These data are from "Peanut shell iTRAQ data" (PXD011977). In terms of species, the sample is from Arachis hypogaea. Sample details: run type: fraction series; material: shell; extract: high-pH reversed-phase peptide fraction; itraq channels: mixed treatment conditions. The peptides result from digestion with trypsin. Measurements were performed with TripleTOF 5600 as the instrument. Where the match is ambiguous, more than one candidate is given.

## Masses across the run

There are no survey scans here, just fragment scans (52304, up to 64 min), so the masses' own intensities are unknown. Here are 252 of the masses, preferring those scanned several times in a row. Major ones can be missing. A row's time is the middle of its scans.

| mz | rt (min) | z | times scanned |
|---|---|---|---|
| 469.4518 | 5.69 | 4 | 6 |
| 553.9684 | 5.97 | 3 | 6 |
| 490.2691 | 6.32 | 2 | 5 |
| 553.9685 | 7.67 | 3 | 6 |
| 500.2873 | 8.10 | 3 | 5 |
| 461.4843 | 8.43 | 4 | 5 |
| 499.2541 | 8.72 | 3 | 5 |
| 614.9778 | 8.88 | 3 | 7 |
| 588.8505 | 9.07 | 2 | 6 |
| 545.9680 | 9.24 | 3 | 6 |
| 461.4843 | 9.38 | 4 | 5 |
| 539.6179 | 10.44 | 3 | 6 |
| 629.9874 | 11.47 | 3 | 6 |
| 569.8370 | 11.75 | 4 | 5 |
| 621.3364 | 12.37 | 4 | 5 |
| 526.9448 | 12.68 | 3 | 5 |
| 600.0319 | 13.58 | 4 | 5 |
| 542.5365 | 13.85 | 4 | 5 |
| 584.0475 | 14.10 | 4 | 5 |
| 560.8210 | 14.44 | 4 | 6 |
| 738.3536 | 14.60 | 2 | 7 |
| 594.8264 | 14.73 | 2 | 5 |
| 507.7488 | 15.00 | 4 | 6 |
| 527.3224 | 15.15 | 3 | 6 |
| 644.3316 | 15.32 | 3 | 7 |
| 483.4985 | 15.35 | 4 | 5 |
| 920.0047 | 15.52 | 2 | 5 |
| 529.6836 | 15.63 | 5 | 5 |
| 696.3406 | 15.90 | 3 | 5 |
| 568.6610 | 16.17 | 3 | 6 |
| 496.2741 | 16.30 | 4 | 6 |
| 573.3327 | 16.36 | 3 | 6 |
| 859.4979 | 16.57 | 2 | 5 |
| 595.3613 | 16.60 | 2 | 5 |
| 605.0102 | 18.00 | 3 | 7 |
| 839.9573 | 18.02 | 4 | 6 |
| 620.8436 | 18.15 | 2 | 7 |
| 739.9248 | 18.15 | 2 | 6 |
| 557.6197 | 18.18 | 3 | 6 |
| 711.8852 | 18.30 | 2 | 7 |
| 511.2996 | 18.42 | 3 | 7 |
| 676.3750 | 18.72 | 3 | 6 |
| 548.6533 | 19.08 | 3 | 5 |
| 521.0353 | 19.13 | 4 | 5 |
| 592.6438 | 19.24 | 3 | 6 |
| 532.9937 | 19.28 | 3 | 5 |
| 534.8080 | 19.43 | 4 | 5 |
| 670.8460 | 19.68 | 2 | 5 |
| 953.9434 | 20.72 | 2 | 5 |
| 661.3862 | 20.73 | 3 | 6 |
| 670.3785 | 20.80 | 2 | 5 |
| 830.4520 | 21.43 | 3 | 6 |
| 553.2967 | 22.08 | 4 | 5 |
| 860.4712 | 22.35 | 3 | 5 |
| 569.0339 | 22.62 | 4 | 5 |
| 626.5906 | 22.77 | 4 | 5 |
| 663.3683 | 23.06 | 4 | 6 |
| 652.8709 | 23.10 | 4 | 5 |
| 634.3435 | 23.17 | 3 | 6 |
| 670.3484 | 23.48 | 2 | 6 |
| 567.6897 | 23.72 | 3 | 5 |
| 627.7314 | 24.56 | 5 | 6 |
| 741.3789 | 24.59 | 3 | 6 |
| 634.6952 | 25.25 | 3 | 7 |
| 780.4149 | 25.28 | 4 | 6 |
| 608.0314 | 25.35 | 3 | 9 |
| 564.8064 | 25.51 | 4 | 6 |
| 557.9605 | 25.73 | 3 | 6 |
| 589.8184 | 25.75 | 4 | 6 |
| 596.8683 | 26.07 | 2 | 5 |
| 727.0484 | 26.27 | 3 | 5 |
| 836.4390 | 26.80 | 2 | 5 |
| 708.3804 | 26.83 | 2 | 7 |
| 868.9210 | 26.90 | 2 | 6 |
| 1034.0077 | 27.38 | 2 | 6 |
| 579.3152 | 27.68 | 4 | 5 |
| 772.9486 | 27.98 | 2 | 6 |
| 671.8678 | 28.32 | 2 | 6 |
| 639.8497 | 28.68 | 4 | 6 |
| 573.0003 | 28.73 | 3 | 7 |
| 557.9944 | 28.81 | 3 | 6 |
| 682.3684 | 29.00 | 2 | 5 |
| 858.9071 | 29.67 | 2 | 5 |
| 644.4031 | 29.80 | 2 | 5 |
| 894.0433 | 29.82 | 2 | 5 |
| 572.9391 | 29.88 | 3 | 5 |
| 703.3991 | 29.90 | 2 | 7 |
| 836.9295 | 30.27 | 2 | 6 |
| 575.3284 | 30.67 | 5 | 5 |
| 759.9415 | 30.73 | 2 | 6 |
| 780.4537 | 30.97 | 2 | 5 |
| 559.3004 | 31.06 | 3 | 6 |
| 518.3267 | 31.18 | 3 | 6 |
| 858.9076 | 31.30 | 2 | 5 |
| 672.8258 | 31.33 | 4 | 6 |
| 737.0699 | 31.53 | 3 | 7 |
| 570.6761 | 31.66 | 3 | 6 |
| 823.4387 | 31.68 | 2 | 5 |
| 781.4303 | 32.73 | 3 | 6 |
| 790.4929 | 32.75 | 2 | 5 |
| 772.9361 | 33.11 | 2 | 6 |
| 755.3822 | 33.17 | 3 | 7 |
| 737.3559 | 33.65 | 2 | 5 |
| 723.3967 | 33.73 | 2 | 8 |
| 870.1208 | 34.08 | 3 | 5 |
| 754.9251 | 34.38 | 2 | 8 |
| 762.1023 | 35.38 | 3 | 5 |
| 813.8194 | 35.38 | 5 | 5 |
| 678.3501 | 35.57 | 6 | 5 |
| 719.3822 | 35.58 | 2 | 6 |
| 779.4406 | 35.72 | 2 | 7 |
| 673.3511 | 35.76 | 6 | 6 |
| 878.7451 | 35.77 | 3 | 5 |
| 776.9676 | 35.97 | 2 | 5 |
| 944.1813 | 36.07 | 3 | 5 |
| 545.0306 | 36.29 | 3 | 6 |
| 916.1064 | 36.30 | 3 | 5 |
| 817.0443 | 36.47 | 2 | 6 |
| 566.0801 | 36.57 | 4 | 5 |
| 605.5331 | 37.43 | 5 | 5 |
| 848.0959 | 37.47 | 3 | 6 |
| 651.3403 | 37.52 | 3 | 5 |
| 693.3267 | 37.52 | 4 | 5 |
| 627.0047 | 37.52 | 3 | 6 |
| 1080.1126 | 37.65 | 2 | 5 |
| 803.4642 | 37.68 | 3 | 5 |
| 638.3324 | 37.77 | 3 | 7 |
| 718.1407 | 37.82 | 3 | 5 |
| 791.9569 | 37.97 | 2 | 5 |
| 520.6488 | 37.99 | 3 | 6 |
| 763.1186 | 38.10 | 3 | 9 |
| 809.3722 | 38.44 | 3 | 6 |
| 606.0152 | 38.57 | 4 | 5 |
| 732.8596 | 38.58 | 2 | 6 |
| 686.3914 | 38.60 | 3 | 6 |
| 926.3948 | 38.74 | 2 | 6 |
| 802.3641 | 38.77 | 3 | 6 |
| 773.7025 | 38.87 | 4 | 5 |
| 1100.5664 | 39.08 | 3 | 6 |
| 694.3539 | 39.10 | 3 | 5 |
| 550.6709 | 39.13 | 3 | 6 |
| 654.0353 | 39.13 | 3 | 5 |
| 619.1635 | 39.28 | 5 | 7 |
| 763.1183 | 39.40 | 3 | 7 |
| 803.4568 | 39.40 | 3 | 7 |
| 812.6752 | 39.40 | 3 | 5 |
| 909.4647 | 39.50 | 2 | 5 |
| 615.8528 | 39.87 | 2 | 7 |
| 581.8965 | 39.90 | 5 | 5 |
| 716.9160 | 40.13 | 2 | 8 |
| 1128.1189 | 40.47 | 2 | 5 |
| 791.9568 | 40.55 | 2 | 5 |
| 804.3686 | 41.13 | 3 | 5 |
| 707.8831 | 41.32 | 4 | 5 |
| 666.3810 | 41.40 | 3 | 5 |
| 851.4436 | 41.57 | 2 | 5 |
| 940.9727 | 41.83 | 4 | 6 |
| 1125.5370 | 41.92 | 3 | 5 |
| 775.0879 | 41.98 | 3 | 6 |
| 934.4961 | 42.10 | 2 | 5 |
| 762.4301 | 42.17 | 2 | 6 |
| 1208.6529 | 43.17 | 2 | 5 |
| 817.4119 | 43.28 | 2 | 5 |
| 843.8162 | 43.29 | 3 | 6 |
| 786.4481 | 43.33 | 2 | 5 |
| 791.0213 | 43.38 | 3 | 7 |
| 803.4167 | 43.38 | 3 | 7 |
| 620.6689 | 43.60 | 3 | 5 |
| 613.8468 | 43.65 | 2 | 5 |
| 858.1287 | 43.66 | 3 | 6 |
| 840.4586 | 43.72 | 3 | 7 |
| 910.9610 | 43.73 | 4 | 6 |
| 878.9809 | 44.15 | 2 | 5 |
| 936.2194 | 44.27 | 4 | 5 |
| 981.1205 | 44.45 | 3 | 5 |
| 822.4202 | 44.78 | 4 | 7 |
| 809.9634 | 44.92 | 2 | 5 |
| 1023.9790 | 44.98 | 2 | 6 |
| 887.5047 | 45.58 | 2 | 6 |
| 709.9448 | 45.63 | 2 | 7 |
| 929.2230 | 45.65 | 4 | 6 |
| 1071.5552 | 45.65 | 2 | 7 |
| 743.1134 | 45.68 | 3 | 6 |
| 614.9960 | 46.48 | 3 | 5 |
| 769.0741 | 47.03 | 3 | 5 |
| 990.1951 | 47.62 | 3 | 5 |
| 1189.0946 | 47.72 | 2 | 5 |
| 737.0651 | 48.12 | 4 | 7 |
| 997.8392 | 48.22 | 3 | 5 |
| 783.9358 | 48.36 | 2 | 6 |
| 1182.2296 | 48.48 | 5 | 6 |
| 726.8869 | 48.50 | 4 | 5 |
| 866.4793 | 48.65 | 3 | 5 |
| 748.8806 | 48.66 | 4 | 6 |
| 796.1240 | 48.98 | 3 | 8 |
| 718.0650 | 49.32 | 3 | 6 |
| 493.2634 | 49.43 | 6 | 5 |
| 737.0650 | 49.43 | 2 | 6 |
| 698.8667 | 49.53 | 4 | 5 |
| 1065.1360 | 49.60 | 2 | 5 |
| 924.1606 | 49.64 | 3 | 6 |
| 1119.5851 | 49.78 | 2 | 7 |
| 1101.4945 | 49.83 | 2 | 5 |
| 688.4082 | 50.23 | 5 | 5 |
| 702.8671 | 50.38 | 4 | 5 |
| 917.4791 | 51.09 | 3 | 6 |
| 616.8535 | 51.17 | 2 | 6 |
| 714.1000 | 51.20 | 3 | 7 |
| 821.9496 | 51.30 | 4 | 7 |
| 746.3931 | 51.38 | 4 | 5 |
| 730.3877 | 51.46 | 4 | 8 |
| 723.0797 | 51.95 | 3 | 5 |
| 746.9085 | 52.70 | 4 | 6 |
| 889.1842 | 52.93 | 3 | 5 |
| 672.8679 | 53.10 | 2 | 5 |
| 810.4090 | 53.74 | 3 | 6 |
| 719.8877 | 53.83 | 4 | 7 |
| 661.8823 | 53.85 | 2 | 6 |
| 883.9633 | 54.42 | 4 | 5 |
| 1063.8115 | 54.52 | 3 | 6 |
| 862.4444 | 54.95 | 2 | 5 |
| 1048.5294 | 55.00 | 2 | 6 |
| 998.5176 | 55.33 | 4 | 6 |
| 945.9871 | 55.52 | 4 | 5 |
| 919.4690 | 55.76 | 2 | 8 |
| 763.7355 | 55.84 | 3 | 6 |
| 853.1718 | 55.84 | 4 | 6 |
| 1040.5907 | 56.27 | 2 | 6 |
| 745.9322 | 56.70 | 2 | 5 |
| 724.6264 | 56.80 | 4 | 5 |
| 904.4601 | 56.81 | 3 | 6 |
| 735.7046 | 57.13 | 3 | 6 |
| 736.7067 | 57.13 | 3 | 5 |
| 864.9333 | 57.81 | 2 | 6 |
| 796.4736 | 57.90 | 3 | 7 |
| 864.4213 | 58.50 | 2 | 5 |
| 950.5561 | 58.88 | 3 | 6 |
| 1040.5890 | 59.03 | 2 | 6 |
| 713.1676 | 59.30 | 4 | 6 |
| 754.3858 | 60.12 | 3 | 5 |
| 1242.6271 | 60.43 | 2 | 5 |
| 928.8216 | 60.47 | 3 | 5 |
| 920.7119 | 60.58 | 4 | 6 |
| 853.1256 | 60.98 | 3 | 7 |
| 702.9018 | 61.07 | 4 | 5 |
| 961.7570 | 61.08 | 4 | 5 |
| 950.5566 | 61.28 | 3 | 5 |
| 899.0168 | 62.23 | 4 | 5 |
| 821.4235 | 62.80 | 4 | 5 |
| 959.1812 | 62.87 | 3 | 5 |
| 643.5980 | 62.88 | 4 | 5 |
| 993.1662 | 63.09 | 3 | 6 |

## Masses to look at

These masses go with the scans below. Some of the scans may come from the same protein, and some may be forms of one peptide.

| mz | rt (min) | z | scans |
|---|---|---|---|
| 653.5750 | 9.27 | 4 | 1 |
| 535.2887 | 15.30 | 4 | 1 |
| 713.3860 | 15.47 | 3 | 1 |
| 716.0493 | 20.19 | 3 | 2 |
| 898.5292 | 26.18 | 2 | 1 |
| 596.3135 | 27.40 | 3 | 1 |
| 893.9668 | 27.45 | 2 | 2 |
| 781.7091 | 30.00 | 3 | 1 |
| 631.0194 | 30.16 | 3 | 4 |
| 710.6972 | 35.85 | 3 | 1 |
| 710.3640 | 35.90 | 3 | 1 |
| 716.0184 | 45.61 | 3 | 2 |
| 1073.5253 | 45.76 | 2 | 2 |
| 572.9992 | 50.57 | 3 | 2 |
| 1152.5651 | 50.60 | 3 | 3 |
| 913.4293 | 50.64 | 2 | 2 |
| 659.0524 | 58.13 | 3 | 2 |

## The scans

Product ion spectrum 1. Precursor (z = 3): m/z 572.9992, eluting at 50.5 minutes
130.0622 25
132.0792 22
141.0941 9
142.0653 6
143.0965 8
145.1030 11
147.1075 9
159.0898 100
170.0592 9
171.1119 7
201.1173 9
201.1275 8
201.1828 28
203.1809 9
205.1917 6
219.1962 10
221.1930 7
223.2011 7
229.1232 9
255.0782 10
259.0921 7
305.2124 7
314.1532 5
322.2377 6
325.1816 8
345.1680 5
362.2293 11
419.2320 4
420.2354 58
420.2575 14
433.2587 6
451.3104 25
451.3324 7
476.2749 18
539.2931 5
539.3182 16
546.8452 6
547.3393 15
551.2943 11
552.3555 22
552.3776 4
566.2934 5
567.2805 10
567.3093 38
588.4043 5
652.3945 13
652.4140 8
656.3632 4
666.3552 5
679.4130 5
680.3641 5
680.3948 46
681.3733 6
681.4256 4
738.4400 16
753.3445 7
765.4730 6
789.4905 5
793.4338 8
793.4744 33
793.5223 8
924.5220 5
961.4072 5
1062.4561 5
Proposed peptide: (itraq8)-DFLLWWTK(itraq8)
Confidence: high
Fragment ions: 159.0898: immonium W; 305.2124: tag ion; 420.2354: b1; 433.2587: y7+++; 451.3104: y1; 539.3182: a2; 552.3555: y2; 567.3093: b2; 652.3945: a3; 680.3948: b3; 738.4400: y3; 765.4730: a4; 793.4744: b4; 924.5220: y4

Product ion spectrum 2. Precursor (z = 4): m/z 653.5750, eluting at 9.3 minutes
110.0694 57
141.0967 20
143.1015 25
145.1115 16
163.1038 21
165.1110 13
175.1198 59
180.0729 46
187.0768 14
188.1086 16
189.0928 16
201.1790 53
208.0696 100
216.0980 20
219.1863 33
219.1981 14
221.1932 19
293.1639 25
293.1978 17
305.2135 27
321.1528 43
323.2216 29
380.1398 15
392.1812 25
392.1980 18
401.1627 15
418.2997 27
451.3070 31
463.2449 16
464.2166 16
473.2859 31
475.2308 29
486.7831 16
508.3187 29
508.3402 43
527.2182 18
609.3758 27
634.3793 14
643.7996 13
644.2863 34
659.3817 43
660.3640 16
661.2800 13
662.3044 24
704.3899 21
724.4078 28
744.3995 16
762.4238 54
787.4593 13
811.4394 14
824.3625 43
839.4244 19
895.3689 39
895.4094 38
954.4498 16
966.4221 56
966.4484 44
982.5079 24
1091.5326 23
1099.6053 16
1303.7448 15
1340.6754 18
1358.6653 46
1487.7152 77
Proposed peptide: (itraq8)-LEQSHTVSGDEVADDDTGK(itraq8)
Confidence: high
Fragment ions: 110.0694: immonium H; 401.1627: GDEV internal; 418.2997: b1; 451.3070: y1; 508.3402: y2; 609.3758: y3; 724.4078: y4; 744.3995: b4-H2O; 762.4238: b4; 839.4244: y5; 954.4498: y6; 982.5079: b6-H2O; 1099.6053: b7; 1340.6754: b10-H2O; 1358.6653: b10; 1487.7152: b11

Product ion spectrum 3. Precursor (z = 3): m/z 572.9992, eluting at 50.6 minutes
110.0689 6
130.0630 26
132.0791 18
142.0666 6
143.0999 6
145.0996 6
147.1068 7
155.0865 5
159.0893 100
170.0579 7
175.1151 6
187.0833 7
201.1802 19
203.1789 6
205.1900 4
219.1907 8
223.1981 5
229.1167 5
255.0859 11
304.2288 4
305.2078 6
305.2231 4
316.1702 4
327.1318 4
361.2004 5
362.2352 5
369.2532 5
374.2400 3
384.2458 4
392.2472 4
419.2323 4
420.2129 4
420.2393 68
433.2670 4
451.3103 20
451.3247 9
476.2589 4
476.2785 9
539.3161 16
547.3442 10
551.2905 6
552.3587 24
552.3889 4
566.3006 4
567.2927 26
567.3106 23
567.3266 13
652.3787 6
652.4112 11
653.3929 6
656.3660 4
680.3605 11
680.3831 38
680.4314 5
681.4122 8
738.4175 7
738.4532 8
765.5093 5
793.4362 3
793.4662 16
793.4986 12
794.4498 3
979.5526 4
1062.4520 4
The same precursor as scan 1 and at about the same time. Shared peaks include scan 1's b1, b2, b3, b4, y2 and y3.
Proposed peptide: (itraq8)-DFLLWWTK(itraq8)
Confidence: high
Fragment ions: 159.0893: immonium W; 374.2400: FLL internal; 392.2472: a1; 420.2393: b1; 451.3247: y1; 539.3161: a2; 552.3587: y2; 567.3106: b2; 567.3266: precursor-NH3+++; 680.3831: b3; 738.4532: y3; 793.4662: b4; 979.5526: b5

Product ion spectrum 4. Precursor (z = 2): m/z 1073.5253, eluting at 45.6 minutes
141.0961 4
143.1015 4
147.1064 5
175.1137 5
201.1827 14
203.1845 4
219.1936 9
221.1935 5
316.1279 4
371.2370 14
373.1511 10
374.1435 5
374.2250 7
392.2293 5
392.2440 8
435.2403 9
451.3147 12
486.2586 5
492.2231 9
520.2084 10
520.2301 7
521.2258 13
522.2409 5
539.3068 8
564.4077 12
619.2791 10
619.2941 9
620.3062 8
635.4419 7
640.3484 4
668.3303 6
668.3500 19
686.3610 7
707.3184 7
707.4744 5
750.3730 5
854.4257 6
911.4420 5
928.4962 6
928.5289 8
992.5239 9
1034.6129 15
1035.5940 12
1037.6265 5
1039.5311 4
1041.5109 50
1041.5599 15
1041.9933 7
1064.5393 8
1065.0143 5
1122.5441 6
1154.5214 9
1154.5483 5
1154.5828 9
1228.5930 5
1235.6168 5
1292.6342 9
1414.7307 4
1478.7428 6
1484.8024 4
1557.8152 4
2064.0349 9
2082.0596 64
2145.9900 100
Proposed peptide: (itraq8)-SFEWGQDIESLDM(ox)LR
Confidence: high
Fragment ions: 392.2440: b1; 435.2403: y3; 539.3068: b2; 640.3484: a3; 668.3500: b3; 750.3730: y6; 854.4257: b4; 911.4420: b5; 992.5239: y8; 1039.5311: b6; 1064.5393: precursor-H2O++; 1065.0143: precursor-NH3++; 1154.5483: b7; 1235.6168: y10; 1292.6342: y11

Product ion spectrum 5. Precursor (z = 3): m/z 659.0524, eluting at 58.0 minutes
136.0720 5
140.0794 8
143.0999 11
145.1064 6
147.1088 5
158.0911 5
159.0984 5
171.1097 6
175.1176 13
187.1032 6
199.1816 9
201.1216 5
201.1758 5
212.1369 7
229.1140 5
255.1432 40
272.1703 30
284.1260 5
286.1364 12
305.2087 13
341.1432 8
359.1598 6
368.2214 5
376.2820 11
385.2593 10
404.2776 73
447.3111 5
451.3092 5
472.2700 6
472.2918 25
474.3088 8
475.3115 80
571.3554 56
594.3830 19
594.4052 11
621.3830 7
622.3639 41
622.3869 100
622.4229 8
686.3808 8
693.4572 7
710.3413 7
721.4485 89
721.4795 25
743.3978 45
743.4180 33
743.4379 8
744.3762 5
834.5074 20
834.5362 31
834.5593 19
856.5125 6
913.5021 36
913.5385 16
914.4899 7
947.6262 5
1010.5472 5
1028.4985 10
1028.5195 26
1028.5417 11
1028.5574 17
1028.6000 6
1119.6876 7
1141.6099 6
Proposed peptide: (itraq8)-VAFVLIDGLGDVSLPR
Confidence: high
Fragment ions: 158.0911: y1-NH3; 175.1176: y1; 201.1216: SL internal; 255.1432: y2-NH3; 272.1703: y2; 286.1364: IDG internal; 376.2820: a1; 385.2593: y3; 404.2776: b1; 472.2918: y4; 475.3115: b2; 571.3554: y5; 594.3830: a3; 622.3869: b3; 686.3808: y6; 693.4572: a4; 721.4485: b4; 743.3978: y7; 834.5362: b5; 913.5021: y9; 947.6262: b6; 1028.5417: y10; 1119.6876: b8; 1141.6099: y11

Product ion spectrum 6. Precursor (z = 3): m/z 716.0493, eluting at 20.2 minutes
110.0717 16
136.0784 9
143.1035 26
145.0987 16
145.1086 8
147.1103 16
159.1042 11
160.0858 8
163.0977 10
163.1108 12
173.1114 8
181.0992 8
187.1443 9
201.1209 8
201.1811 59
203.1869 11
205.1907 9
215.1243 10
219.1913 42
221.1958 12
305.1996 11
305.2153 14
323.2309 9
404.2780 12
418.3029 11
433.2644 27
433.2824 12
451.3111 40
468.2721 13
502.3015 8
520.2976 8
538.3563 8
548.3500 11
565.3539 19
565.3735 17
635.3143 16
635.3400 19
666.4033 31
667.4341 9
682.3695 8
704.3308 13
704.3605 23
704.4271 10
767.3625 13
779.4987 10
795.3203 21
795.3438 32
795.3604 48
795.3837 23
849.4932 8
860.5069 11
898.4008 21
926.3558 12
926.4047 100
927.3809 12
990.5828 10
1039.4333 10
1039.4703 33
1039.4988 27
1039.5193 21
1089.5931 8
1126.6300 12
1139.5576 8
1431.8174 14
Proposed peptide: (itraq8)-QSDC(cam)MIVAGTLTNK(itraq8)
Confidence: high
Fragment ions: 433.2644: b1; 451.3111: y1; 502.3015: b2-H2O; 520.2976: b2; 565.3539: y2; 635.3400: b3; 666.4033: y3; 767.3625: a4; 779.4987: y4; 795.3604: b4; 898.4008: a5; 926.4047: b5; 990.5828: y7-H2O; 1039.4988: b6

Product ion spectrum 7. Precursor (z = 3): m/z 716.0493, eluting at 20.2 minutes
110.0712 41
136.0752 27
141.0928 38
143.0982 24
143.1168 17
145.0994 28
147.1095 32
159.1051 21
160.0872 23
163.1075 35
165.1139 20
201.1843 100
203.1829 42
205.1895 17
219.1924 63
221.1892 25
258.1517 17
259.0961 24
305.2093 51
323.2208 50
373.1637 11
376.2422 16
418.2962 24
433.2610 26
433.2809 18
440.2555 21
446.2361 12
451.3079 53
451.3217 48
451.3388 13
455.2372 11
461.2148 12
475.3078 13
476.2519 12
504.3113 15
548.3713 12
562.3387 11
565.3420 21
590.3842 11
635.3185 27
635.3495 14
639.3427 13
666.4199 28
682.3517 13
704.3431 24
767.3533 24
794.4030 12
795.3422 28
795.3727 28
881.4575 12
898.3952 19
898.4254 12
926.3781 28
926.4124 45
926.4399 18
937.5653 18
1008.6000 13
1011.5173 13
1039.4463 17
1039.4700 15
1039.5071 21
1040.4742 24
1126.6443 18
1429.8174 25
The same precursor as scan 6 and at about the same time. The peaks in common include scan 6's b4, b5 and y1.
Proposed peptide: (itraq8)-QSDC(cam)MIVAGTLTNK(itraq8)
Confidence: fairly high
Fragment ions: 433.2809: b1; 451.3217: y1; 635.3185: b3; 666.4199: y3; 795.3727: b4; 926.4124: b5; 937.5653: y6; 1008.6000: y7; 1039.4700: b6

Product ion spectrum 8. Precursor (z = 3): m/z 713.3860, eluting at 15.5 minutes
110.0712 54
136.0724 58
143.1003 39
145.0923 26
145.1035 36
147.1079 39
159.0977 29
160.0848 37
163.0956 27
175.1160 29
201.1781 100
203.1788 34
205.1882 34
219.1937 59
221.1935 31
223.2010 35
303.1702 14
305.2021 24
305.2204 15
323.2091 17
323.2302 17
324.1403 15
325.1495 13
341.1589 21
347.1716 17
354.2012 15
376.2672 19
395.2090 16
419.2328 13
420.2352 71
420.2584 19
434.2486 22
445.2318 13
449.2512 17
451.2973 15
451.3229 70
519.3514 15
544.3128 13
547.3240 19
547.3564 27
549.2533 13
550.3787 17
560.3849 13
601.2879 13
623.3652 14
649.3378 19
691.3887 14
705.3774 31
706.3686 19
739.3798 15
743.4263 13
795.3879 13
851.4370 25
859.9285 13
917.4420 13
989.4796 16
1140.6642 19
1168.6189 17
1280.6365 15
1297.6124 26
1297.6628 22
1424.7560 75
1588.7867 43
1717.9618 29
Proposed peptide: (itraq8)-DFRPGGYAEYQVK(itraq8)
Confidence: fairly high
Fragment ions: 451.3229: y1; 649.3378: b9++; 1168.6189: b8; 1280.6365: b9-NH3; 1297.6628: b9; 1588.7867: b11

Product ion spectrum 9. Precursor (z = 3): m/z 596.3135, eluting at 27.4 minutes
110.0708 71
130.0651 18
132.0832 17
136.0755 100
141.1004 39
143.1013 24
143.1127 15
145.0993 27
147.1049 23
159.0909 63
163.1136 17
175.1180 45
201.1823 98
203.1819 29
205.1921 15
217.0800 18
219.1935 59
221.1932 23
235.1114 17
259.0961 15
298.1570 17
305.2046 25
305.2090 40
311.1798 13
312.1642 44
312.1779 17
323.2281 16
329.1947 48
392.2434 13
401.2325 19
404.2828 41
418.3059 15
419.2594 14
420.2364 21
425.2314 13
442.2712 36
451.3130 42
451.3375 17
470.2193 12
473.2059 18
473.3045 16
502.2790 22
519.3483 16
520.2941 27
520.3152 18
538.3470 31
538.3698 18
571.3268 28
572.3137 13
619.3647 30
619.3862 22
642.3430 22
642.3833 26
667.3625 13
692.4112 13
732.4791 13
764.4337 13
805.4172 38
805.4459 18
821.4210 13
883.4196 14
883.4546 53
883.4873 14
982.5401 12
Proposed peptide: (itraq8)-GGTFTDVYAEIPGR
Confidence: high
Fragment ions: 136.0755: immonium Y; 175.1180: y1; 305.2090: tag ion; 311.1798: y3-H2O; 312.1642: y3-NH3; 329.1947: y3; 419.2594: b2; 442.2712: y4; 520.2941: b3; 571.3268: y5; 667.3625: b4; 805.4172: y7; 883.4546: b6

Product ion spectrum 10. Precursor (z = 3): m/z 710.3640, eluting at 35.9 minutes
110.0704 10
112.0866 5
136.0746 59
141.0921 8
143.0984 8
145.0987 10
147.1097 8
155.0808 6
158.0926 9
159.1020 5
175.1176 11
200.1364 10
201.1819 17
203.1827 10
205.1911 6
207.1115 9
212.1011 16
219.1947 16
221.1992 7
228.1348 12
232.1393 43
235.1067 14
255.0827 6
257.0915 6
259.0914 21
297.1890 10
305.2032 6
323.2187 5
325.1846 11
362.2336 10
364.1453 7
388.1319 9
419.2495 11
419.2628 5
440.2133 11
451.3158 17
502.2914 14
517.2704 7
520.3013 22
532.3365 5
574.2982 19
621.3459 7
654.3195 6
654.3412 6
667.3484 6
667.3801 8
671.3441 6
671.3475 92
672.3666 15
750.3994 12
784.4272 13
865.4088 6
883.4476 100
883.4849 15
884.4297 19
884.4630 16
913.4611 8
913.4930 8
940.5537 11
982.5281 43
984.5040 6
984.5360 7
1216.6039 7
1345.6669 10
Proposed peptide: (itraq8)-GGTFTDVYAEIPGGLDGR
Confidence: high
Fragment ions: 112.0866: immonium R-NH3; 136.0746: immonium Y; 155.0808: PG internal; 158.0926: y1-NH3; 175.1176: y1; 207.1115: YA-CO internal; 212.1011: PGG internal; 228.1348: GGL internal; 232.1393: y2; 235.1067: YA internal; 325.1846: IPGG internal; 362.2336: b1; 419.2495: b2; 440.2133: PGGLD internal; 502.2914: b3-H2O; 517.2704: y5; 520.3013: b3; 574.2982: y6; 654.3195: y7-NH3; 667.3801: b4; 671.3475: y7; 750.3994: b5-H2O; 784.4272: y8; 883.4476: b6; 884.4297: y17++; 913.4611: y9; 982.5281: b7; 984.5040: y10; 1216.6039: b9; 1345.6669: b10

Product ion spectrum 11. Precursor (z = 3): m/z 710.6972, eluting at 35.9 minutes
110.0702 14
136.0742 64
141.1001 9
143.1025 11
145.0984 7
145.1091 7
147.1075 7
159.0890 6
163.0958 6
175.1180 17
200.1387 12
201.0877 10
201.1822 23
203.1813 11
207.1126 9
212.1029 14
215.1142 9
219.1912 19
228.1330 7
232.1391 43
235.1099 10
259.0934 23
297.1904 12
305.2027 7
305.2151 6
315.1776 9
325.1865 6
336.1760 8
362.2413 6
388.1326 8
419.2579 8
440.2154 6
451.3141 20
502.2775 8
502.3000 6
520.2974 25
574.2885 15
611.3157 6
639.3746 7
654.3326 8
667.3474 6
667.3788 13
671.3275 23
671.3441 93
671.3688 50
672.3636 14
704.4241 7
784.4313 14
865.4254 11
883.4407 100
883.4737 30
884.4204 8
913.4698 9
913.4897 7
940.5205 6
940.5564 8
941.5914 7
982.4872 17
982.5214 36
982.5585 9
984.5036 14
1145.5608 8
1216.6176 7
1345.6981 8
Proposed peptide: (itraq8)-GGTFTDVYAEIPGGLDGR as its M+1 isotope
Confidence: high
Fragment ions: 136.0742: immonium Y; 175.1180: y1; 201.0877: AE internal; 212.1029: PGG internal; 215.1142: y2-NH3; 228.1330: GGL internal; 232.1391: y2; 325.1865: IPGG internal; 336.1760: y7++; 362.2413: b1; 419.2579: b2; 440.2154: PGGLD internal; 502.3000: b3-H2O; 520.2974: b3; 574.2885: y6; 639.3746: a4; 654.3326: y7-NH3; 667.3788: b4; 671.3441: y7; 784.4313: y8; 865.4254: b6-H2O; 883.4407: b6; 884.4204: y17++; 913.4698: y9; 982.5214: b7; 984.5036: y10; 1145.5608: b8; 1216.6176: b9

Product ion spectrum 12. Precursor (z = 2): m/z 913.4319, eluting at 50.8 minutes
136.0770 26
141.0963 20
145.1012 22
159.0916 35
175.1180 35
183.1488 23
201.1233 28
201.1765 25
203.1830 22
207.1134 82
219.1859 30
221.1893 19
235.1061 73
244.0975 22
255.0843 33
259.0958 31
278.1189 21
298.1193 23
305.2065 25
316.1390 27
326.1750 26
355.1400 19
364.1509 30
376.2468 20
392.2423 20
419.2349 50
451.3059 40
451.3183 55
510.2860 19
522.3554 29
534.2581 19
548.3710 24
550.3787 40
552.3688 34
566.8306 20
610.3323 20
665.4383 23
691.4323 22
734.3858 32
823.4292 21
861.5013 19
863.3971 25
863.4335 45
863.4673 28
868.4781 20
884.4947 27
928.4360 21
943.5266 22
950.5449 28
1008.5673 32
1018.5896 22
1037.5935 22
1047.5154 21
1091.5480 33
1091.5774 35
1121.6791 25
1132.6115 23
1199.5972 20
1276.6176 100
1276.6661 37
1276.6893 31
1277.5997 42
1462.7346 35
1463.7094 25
Proposed peptide: SFEWGQDIESLDMLR
Confidence: fairly high
Fragment ions: 159.0916: immonium W; 175.1180: y1; 207.1134: a2; 235.1061: b2; 364.1509: b3; 734.3858: y6; 863.4335: y7; 1091.5480: y9; 1276.6176: y11

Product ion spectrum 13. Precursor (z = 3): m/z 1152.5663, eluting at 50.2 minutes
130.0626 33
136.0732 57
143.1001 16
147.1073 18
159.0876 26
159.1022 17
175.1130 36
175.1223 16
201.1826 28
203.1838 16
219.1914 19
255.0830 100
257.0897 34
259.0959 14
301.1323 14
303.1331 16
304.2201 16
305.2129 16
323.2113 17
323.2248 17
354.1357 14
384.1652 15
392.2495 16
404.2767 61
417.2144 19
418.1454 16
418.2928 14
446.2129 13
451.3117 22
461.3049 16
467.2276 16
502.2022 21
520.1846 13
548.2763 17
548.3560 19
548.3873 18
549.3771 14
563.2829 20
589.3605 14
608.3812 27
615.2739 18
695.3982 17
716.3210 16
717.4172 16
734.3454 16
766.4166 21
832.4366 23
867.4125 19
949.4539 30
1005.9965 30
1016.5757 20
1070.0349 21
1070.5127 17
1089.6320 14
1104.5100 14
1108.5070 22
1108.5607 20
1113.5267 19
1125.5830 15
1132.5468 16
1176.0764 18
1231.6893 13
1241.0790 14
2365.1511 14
Proposed peptide: (itraq8)-LNLETVNM(ox)MTSTNFIDSERWLNVSSSF
Confidence: low
Other candidates: (itraq8)-EEDAQLC(cam)SAVAIYGESNWQAVASVLERR (very low)
Different peptides fit this precursor.
Fragment ions (top candidate): 305.2129: tag ion; 418.2928: b1; 548.2763: y9++

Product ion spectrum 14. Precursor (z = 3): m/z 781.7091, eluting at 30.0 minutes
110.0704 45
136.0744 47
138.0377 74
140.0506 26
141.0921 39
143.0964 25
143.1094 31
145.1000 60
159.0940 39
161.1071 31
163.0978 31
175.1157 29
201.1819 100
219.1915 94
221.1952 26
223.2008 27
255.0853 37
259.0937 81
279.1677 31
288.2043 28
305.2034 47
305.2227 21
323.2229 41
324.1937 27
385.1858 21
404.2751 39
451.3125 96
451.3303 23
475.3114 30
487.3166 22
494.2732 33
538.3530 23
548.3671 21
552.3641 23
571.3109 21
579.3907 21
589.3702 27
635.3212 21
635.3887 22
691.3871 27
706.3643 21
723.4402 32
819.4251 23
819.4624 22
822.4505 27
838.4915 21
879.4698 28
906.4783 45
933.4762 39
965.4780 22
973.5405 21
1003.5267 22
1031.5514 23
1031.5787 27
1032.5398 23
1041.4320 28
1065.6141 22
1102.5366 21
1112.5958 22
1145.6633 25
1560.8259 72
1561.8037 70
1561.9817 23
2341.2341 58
Proposed peptide: unassigned

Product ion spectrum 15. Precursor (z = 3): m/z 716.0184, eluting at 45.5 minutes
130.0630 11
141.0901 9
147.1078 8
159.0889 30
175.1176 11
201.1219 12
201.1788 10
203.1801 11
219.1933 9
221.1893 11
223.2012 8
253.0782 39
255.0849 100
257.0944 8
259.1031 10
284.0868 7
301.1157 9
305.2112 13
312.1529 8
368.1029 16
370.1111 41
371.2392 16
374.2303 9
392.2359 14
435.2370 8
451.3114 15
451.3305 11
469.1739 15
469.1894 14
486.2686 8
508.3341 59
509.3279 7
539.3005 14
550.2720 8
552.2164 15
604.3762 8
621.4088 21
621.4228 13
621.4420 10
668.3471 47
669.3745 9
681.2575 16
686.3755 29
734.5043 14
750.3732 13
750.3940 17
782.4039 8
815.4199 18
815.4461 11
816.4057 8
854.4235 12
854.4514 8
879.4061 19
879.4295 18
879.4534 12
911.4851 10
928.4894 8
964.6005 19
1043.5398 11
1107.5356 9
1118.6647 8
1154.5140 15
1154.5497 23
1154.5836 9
The same neutral mass as scan 4, at another charge and at about the same time. The peaks in common include scan 4's b3, b4, b7, y3 and y6.
Proposed peptide: (itraq8)-SFEWGQDIESLDM(ox)LR
Confidence: high
Fragment ions: 159.0889: immonium W; 175.1176: y1; 305.2112: tag ion; 371.2392: y3-CH4SO; 435.2370: y3; 486.2686: y4-CH4SO; 550.2720: y4; 668.3471: b3; 750.3732: y6; 815.4199: y7-CH4SO; 854.4235: b4; 879.4295: y7; 1043.5398: y9-CH4SO; 1107.5356: y9; 1154.5497: b7

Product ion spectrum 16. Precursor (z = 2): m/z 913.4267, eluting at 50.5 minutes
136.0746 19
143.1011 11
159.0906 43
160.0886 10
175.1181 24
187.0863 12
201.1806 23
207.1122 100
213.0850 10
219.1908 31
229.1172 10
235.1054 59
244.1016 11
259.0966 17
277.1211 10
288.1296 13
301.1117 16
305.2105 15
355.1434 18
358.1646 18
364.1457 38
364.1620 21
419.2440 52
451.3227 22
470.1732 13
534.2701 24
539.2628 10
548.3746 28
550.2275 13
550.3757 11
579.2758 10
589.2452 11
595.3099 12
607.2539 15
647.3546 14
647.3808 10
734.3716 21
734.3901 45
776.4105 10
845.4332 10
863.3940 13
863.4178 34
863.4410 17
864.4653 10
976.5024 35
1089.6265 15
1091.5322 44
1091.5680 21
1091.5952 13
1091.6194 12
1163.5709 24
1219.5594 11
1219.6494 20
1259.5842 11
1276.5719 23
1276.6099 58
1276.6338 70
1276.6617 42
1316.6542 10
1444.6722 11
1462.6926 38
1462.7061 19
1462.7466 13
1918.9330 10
The same precursor as scan 12 and at about the same time. The peaks in common include scan 12's b2, b3, y1, y6, y7, y9 and y11.
Proposed peptide: SFEWGQDIESLDMLR
Confidence: high
Fragment ions: 159.0906: immonium W; 175.1181: y1; 207.1122: a2; 229.1172: DI internal; 235.1054: b2; 301.1117: GQD internal; 364.1457: b3; 419.2440: y3; 534.2701: y4; 550.2275: b4; 589.2452: b5-H2O; 607.2539: b5; 647.3546: y5; 734.3901: y6; 845.4332: y7-H2O; 863.4178: y7; 976.5024: y8; 1091.5322: y9; 1259.5842: y11-NH3; 1276.6099: y11; 1444.6722: y12-H2O; 1462.7061: y12

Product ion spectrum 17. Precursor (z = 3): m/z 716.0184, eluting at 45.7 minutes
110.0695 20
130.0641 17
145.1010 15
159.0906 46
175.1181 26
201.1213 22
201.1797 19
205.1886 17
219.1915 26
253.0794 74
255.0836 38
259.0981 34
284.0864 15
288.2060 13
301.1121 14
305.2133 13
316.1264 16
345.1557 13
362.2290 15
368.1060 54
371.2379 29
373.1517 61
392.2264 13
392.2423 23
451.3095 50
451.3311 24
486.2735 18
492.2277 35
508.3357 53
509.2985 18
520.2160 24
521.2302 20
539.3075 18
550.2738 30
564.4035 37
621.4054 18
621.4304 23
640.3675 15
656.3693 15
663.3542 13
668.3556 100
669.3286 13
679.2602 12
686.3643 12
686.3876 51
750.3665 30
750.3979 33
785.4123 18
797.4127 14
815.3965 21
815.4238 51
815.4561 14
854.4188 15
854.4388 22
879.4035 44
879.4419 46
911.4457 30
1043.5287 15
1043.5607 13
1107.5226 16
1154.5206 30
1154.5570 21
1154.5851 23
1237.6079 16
Same precursor as scan 15 and at about the same time. Recurring here: that scan's b3, b4, b7, y1, y4, y6 and y9.
Proposed peptide: (itraq8)-SFEWGQDIESLDM(ox)LR
Confidence: high
Fragment ions: 159.0906: immonium W; 175.1181: y1; 288.2060: y2; 301.1121: GQD internal; 305.2133: tag ion; 371.2379: y3-CH4SO; 373.1517: EWG internal; 392.2423: b1; 520.2160: FEWG internal; 539.3075: b2; 550.2738: y4; 640.3675: a3; 663.3542: y5; 668.3556: b3; 750.3665: y6; 815.4238: y7-CH4SO; 854.4388: b4; 911.4457: b5; 1043.5287: y9-CH4SO; 1107.5226: y9; 1154.5570: b7

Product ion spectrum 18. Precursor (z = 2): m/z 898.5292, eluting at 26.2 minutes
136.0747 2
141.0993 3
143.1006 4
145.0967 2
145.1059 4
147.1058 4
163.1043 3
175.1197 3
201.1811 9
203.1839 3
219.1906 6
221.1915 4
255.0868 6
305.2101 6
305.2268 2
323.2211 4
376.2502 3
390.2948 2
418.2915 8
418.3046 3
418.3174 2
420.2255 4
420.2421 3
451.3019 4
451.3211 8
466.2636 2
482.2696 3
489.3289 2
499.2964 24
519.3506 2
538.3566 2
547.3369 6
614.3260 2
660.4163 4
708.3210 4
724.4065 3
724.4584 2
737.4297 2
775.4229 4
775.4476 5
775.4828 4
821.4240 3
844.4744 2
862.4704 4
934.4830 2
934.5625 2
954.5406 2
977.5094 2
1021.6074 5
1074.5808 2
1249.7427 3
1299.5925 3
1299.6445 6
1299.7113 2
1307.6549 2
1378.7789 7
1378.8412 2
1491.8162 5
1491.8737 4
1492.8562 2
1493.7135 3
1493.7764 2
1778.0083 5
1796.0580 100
Proposed peptide: (itraq8)-IEIDSPLSSVK(itraq8)
Confidence: high
Fragment ions: 305.2101: tag ion; 390.2948: a1; 418.2915: b1; 451.3211: y1; 519.3506: a2; 547.3369: b2; 660.4163: b3; 724.4584: y4; 775.4476: b4; 844.4744: b5-H2O; 862.4704: b5; 1021.6074: y7; 1249.7427: y9; 1378.7789: y10; 1796.0580: precursor

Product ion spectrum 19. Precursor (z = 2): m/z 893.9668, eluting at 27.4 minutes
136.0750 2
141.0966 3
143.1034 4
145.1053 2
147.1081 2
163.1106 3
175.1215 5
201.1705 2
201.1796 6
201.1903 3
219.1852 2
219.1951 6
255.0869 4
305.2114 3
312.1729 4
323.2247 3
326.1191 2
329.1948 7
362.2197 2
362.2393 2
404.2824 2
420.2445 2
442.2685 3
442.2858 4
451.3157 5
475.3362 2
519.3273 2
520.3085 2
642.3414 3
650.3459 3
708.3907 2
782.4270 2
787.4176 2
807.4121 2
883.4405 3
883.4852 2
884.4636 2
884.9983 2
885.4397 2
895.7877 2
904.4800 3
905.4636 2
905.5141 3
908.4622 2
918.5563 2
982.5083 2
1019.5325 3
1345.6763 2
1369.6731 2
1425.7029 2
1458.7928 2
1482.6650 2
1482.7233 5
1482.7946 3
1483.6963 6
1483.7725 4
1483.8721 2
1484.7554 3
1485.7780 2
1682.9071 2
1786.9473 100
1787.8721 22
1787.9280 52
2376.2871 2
The same neutral mass as scan 9, at another charge and at about the same time. Shared peaks include that scan's b6, y1 and y3.
Proposed peptide: (itraq8)-GGTFTDVYAEIPGR
Confidence: fairly high
Fragment ions: 136.0750: immonium Y; 175.1215: y1; 312.1729: y3-NH3; 329.1948: y3; 362.2393: b1; 442.2858: y4; 520.3085: b3; 787.4176: y7-H2O; 883.4405: b6; 885.4397: precursor-NH3++; 904.4800: y8; 982.5083: b7; 1019.5325: y9; 1345.6763: b10; 1425.7029: y13; 1786.9473: precursor

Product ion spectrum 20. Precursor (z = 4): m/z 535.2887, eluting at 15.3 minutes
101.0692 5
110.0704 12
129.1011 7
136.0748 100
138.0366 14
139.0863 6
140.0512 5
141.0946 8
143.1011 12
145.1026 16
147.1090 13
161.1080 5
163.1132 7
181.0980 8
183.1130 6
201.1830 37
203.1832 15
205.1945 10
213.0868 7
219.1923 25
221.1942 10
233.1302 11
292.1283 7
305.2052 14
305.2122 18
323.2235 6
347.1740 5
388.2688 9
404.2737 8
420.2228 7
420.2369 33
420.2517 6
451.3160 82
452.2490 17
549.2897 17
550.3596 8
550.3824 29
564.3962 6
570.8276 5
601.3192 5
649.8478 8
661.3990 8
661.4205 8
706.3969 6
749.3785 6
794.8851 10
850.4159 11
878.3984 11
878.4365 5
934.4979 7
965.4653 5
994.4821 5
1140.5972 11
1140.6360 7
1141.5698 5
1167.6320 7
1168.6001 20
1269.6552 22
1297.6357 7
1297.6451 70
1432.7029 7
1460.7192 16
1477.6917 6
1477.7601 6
The same neutral mass as scan 8, in a different charge state and at about the same time. Recurring here: scan 8's b8, b9 and y1.
Proposed peptide: (itraq8)-DFRPGGYAEYQVK(itraq8)
Confidence: high
Fragment ions: 101.0692: immonium Q; 136.0748: immonium Y; 292.1283: YQ internal; 305.2122: tag ion; 420.2369: b1; 451.3160: y1; 549.2897: b7++; 550.3824: y2; 661.4205: y3-NH3; 794.8851: b11++; 934.4979: b6; 1168.6001: b8; 1269.6552: a9; 1297.6451: b9; 1432.7029: a10; 1460.7192: b10

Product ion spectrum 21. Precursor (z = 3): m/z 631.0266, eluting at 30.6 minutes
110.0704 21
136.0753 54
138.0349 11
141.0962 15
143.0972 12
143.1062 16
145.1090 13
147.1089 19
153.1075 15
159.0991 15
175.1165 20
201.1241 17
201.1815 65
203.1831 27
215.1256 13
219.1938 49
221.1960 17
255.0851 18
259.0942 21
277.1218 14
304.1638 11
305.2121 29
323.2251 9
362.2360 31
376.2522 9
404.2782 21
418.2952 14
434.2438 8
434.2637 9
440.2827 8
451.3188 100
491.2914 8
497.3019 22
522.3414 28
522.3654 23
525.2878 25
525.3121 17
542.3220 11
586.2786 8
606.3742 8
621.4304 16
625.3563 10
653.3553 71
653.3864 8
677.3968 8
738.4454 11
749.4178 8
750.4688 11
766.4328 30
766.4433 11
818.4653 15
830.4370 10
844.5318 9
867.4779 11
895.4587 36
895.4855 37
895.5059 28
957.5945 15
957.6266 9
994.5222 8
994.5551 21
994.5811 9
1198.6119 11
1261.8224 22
Proposed peptide: (itraq8)-GYQLEVFEVAK(itraq8)
Confidence: high
Fragment ions: 136.0753: immonium Y; 305.2121: tag ion; 362.2360: b1; 451.3188: y1; 497.3019: a2; 621.4304: y3; 625.3563: precursor-NH3+++; 653.3553: b3; 738.4454: a4; 749.4178: b4-NH3; 750.4688: y4; 766.4433: b4; 895.4855: b5; 994.5551: b6

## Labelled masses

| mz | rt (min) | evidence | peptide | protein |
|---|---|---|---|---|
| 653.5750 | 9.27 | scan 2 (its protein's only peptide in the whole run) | (itraq8)-LEQSHTVSGDEVADDDTGK(itraq8) | OTU domain-containing protein (A0A444Y752) (rests on one peptide) |
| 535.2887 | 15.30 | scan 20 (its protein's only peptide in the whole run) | (itraq8)-DFRPGGYAEYQVK(itraq8) | Uncharacterized protein (A0A444ZTV1) (rests on one peptide) |
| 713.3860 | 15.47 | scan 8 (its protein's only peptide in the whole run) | (itraq8)-DFRPGGYAEYQVK(itraq8) | Uncharacterized protein (A0A444ZTV1) (rests on one peptide) |
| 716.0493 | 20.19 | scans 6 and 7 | (itraq8)-QSDC(cam)MIVAGTLTNK(itraq8) | NADH:ubiquinone oxidoreductase-like 20kDa subunit domain-containing protein (A0A444YVR7) |
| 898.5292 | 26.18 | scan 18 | (itraq8)-IEIDSPLSSVK(itraq8) | 5-oxoprolinase (A0A445AG48) |
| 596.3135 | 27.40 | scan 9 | (itraq8)-GGTFTDVYAEIPGR | a variant or close relative of 5-oxoprolinase (A0A445AG48) |
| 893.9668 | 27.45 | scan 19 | (itraq8)-GGTFTDVYAEIPGR | a variant or close relative of 5-oxoprolinase (A0A445AG48) |
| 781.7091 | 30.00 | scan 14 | no label | - |
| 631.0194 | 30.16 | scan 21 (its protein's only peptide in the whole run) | (itraq8)-GYQLEVFEVAK(itraq8) | Uncharacterized protein (A0A444X690) (rests on one peptide) |
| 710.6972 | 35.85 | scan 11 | (itraq8)-GGTFTDVYAEIPGGLDGR as its M+1 isotope | 5-oxoprolinase (A0A445AG48) |
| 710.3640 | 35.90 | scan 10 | (itraq8)-GGTFTDVYAEIPGGLDGR | 5-oxoprolinase (A0A445AG48) |
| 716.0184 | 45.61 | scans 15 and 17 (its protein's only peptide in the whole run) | (itraq8)-SFEWGQDIESLDM(ox)LR | Stress-response A/B barrel domain-containing protein (A0A444Y7G3) (rests on one peptide) |
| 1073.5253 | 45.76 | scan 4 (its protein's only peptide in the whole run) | (itraq8)-SFEWGQDIESLDM(ox)LR | Stress-response A/B barrel domain-containing protein (A0A444Y7G3) (rests on one peptide) |
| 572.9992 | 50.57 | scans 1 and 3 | (itraq8)-DFLLWWTK(itraq8) | NADH:ubiquinone oxidoreductase-like 20kDa subunit domain-containing protein (A0A444YVR7) |
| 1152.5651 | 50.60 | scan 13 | (itraq8)-LNLETVNM(ox)MTSTNFIDSERWLNVSSSF (uncertain) | - |
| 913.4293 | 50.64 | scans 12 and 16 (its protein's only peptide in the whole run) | SFEWGQDIESLDMLR | Stress-response A/B barrel domain-containing protein (A0A444Y7G3) (rests on one peptide) |
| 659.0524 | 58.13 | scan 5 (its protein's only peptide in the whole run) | (itraq8)-VAFVLIDGLGDVSLPR | Metalloenzyme domain-containing protein (A0A445DAV0) (rests on one peptide) |

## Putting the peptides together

- Scans 1, 3, 6 and 7: 2 peptides of NADH:ubiquinone oxidoreductase-like 20kDa subunit domain-containing protein (Ahy_B06g085847, A0A444YVR7). These scans cover residues 116-129 and 206-213 of its 213 residues.
- Scans 9, 10, 11, 18 and 19: 3 peptides of 5-oxoprolinase (Ahy_B02g059095, A0A445AG48) or of its close relatives.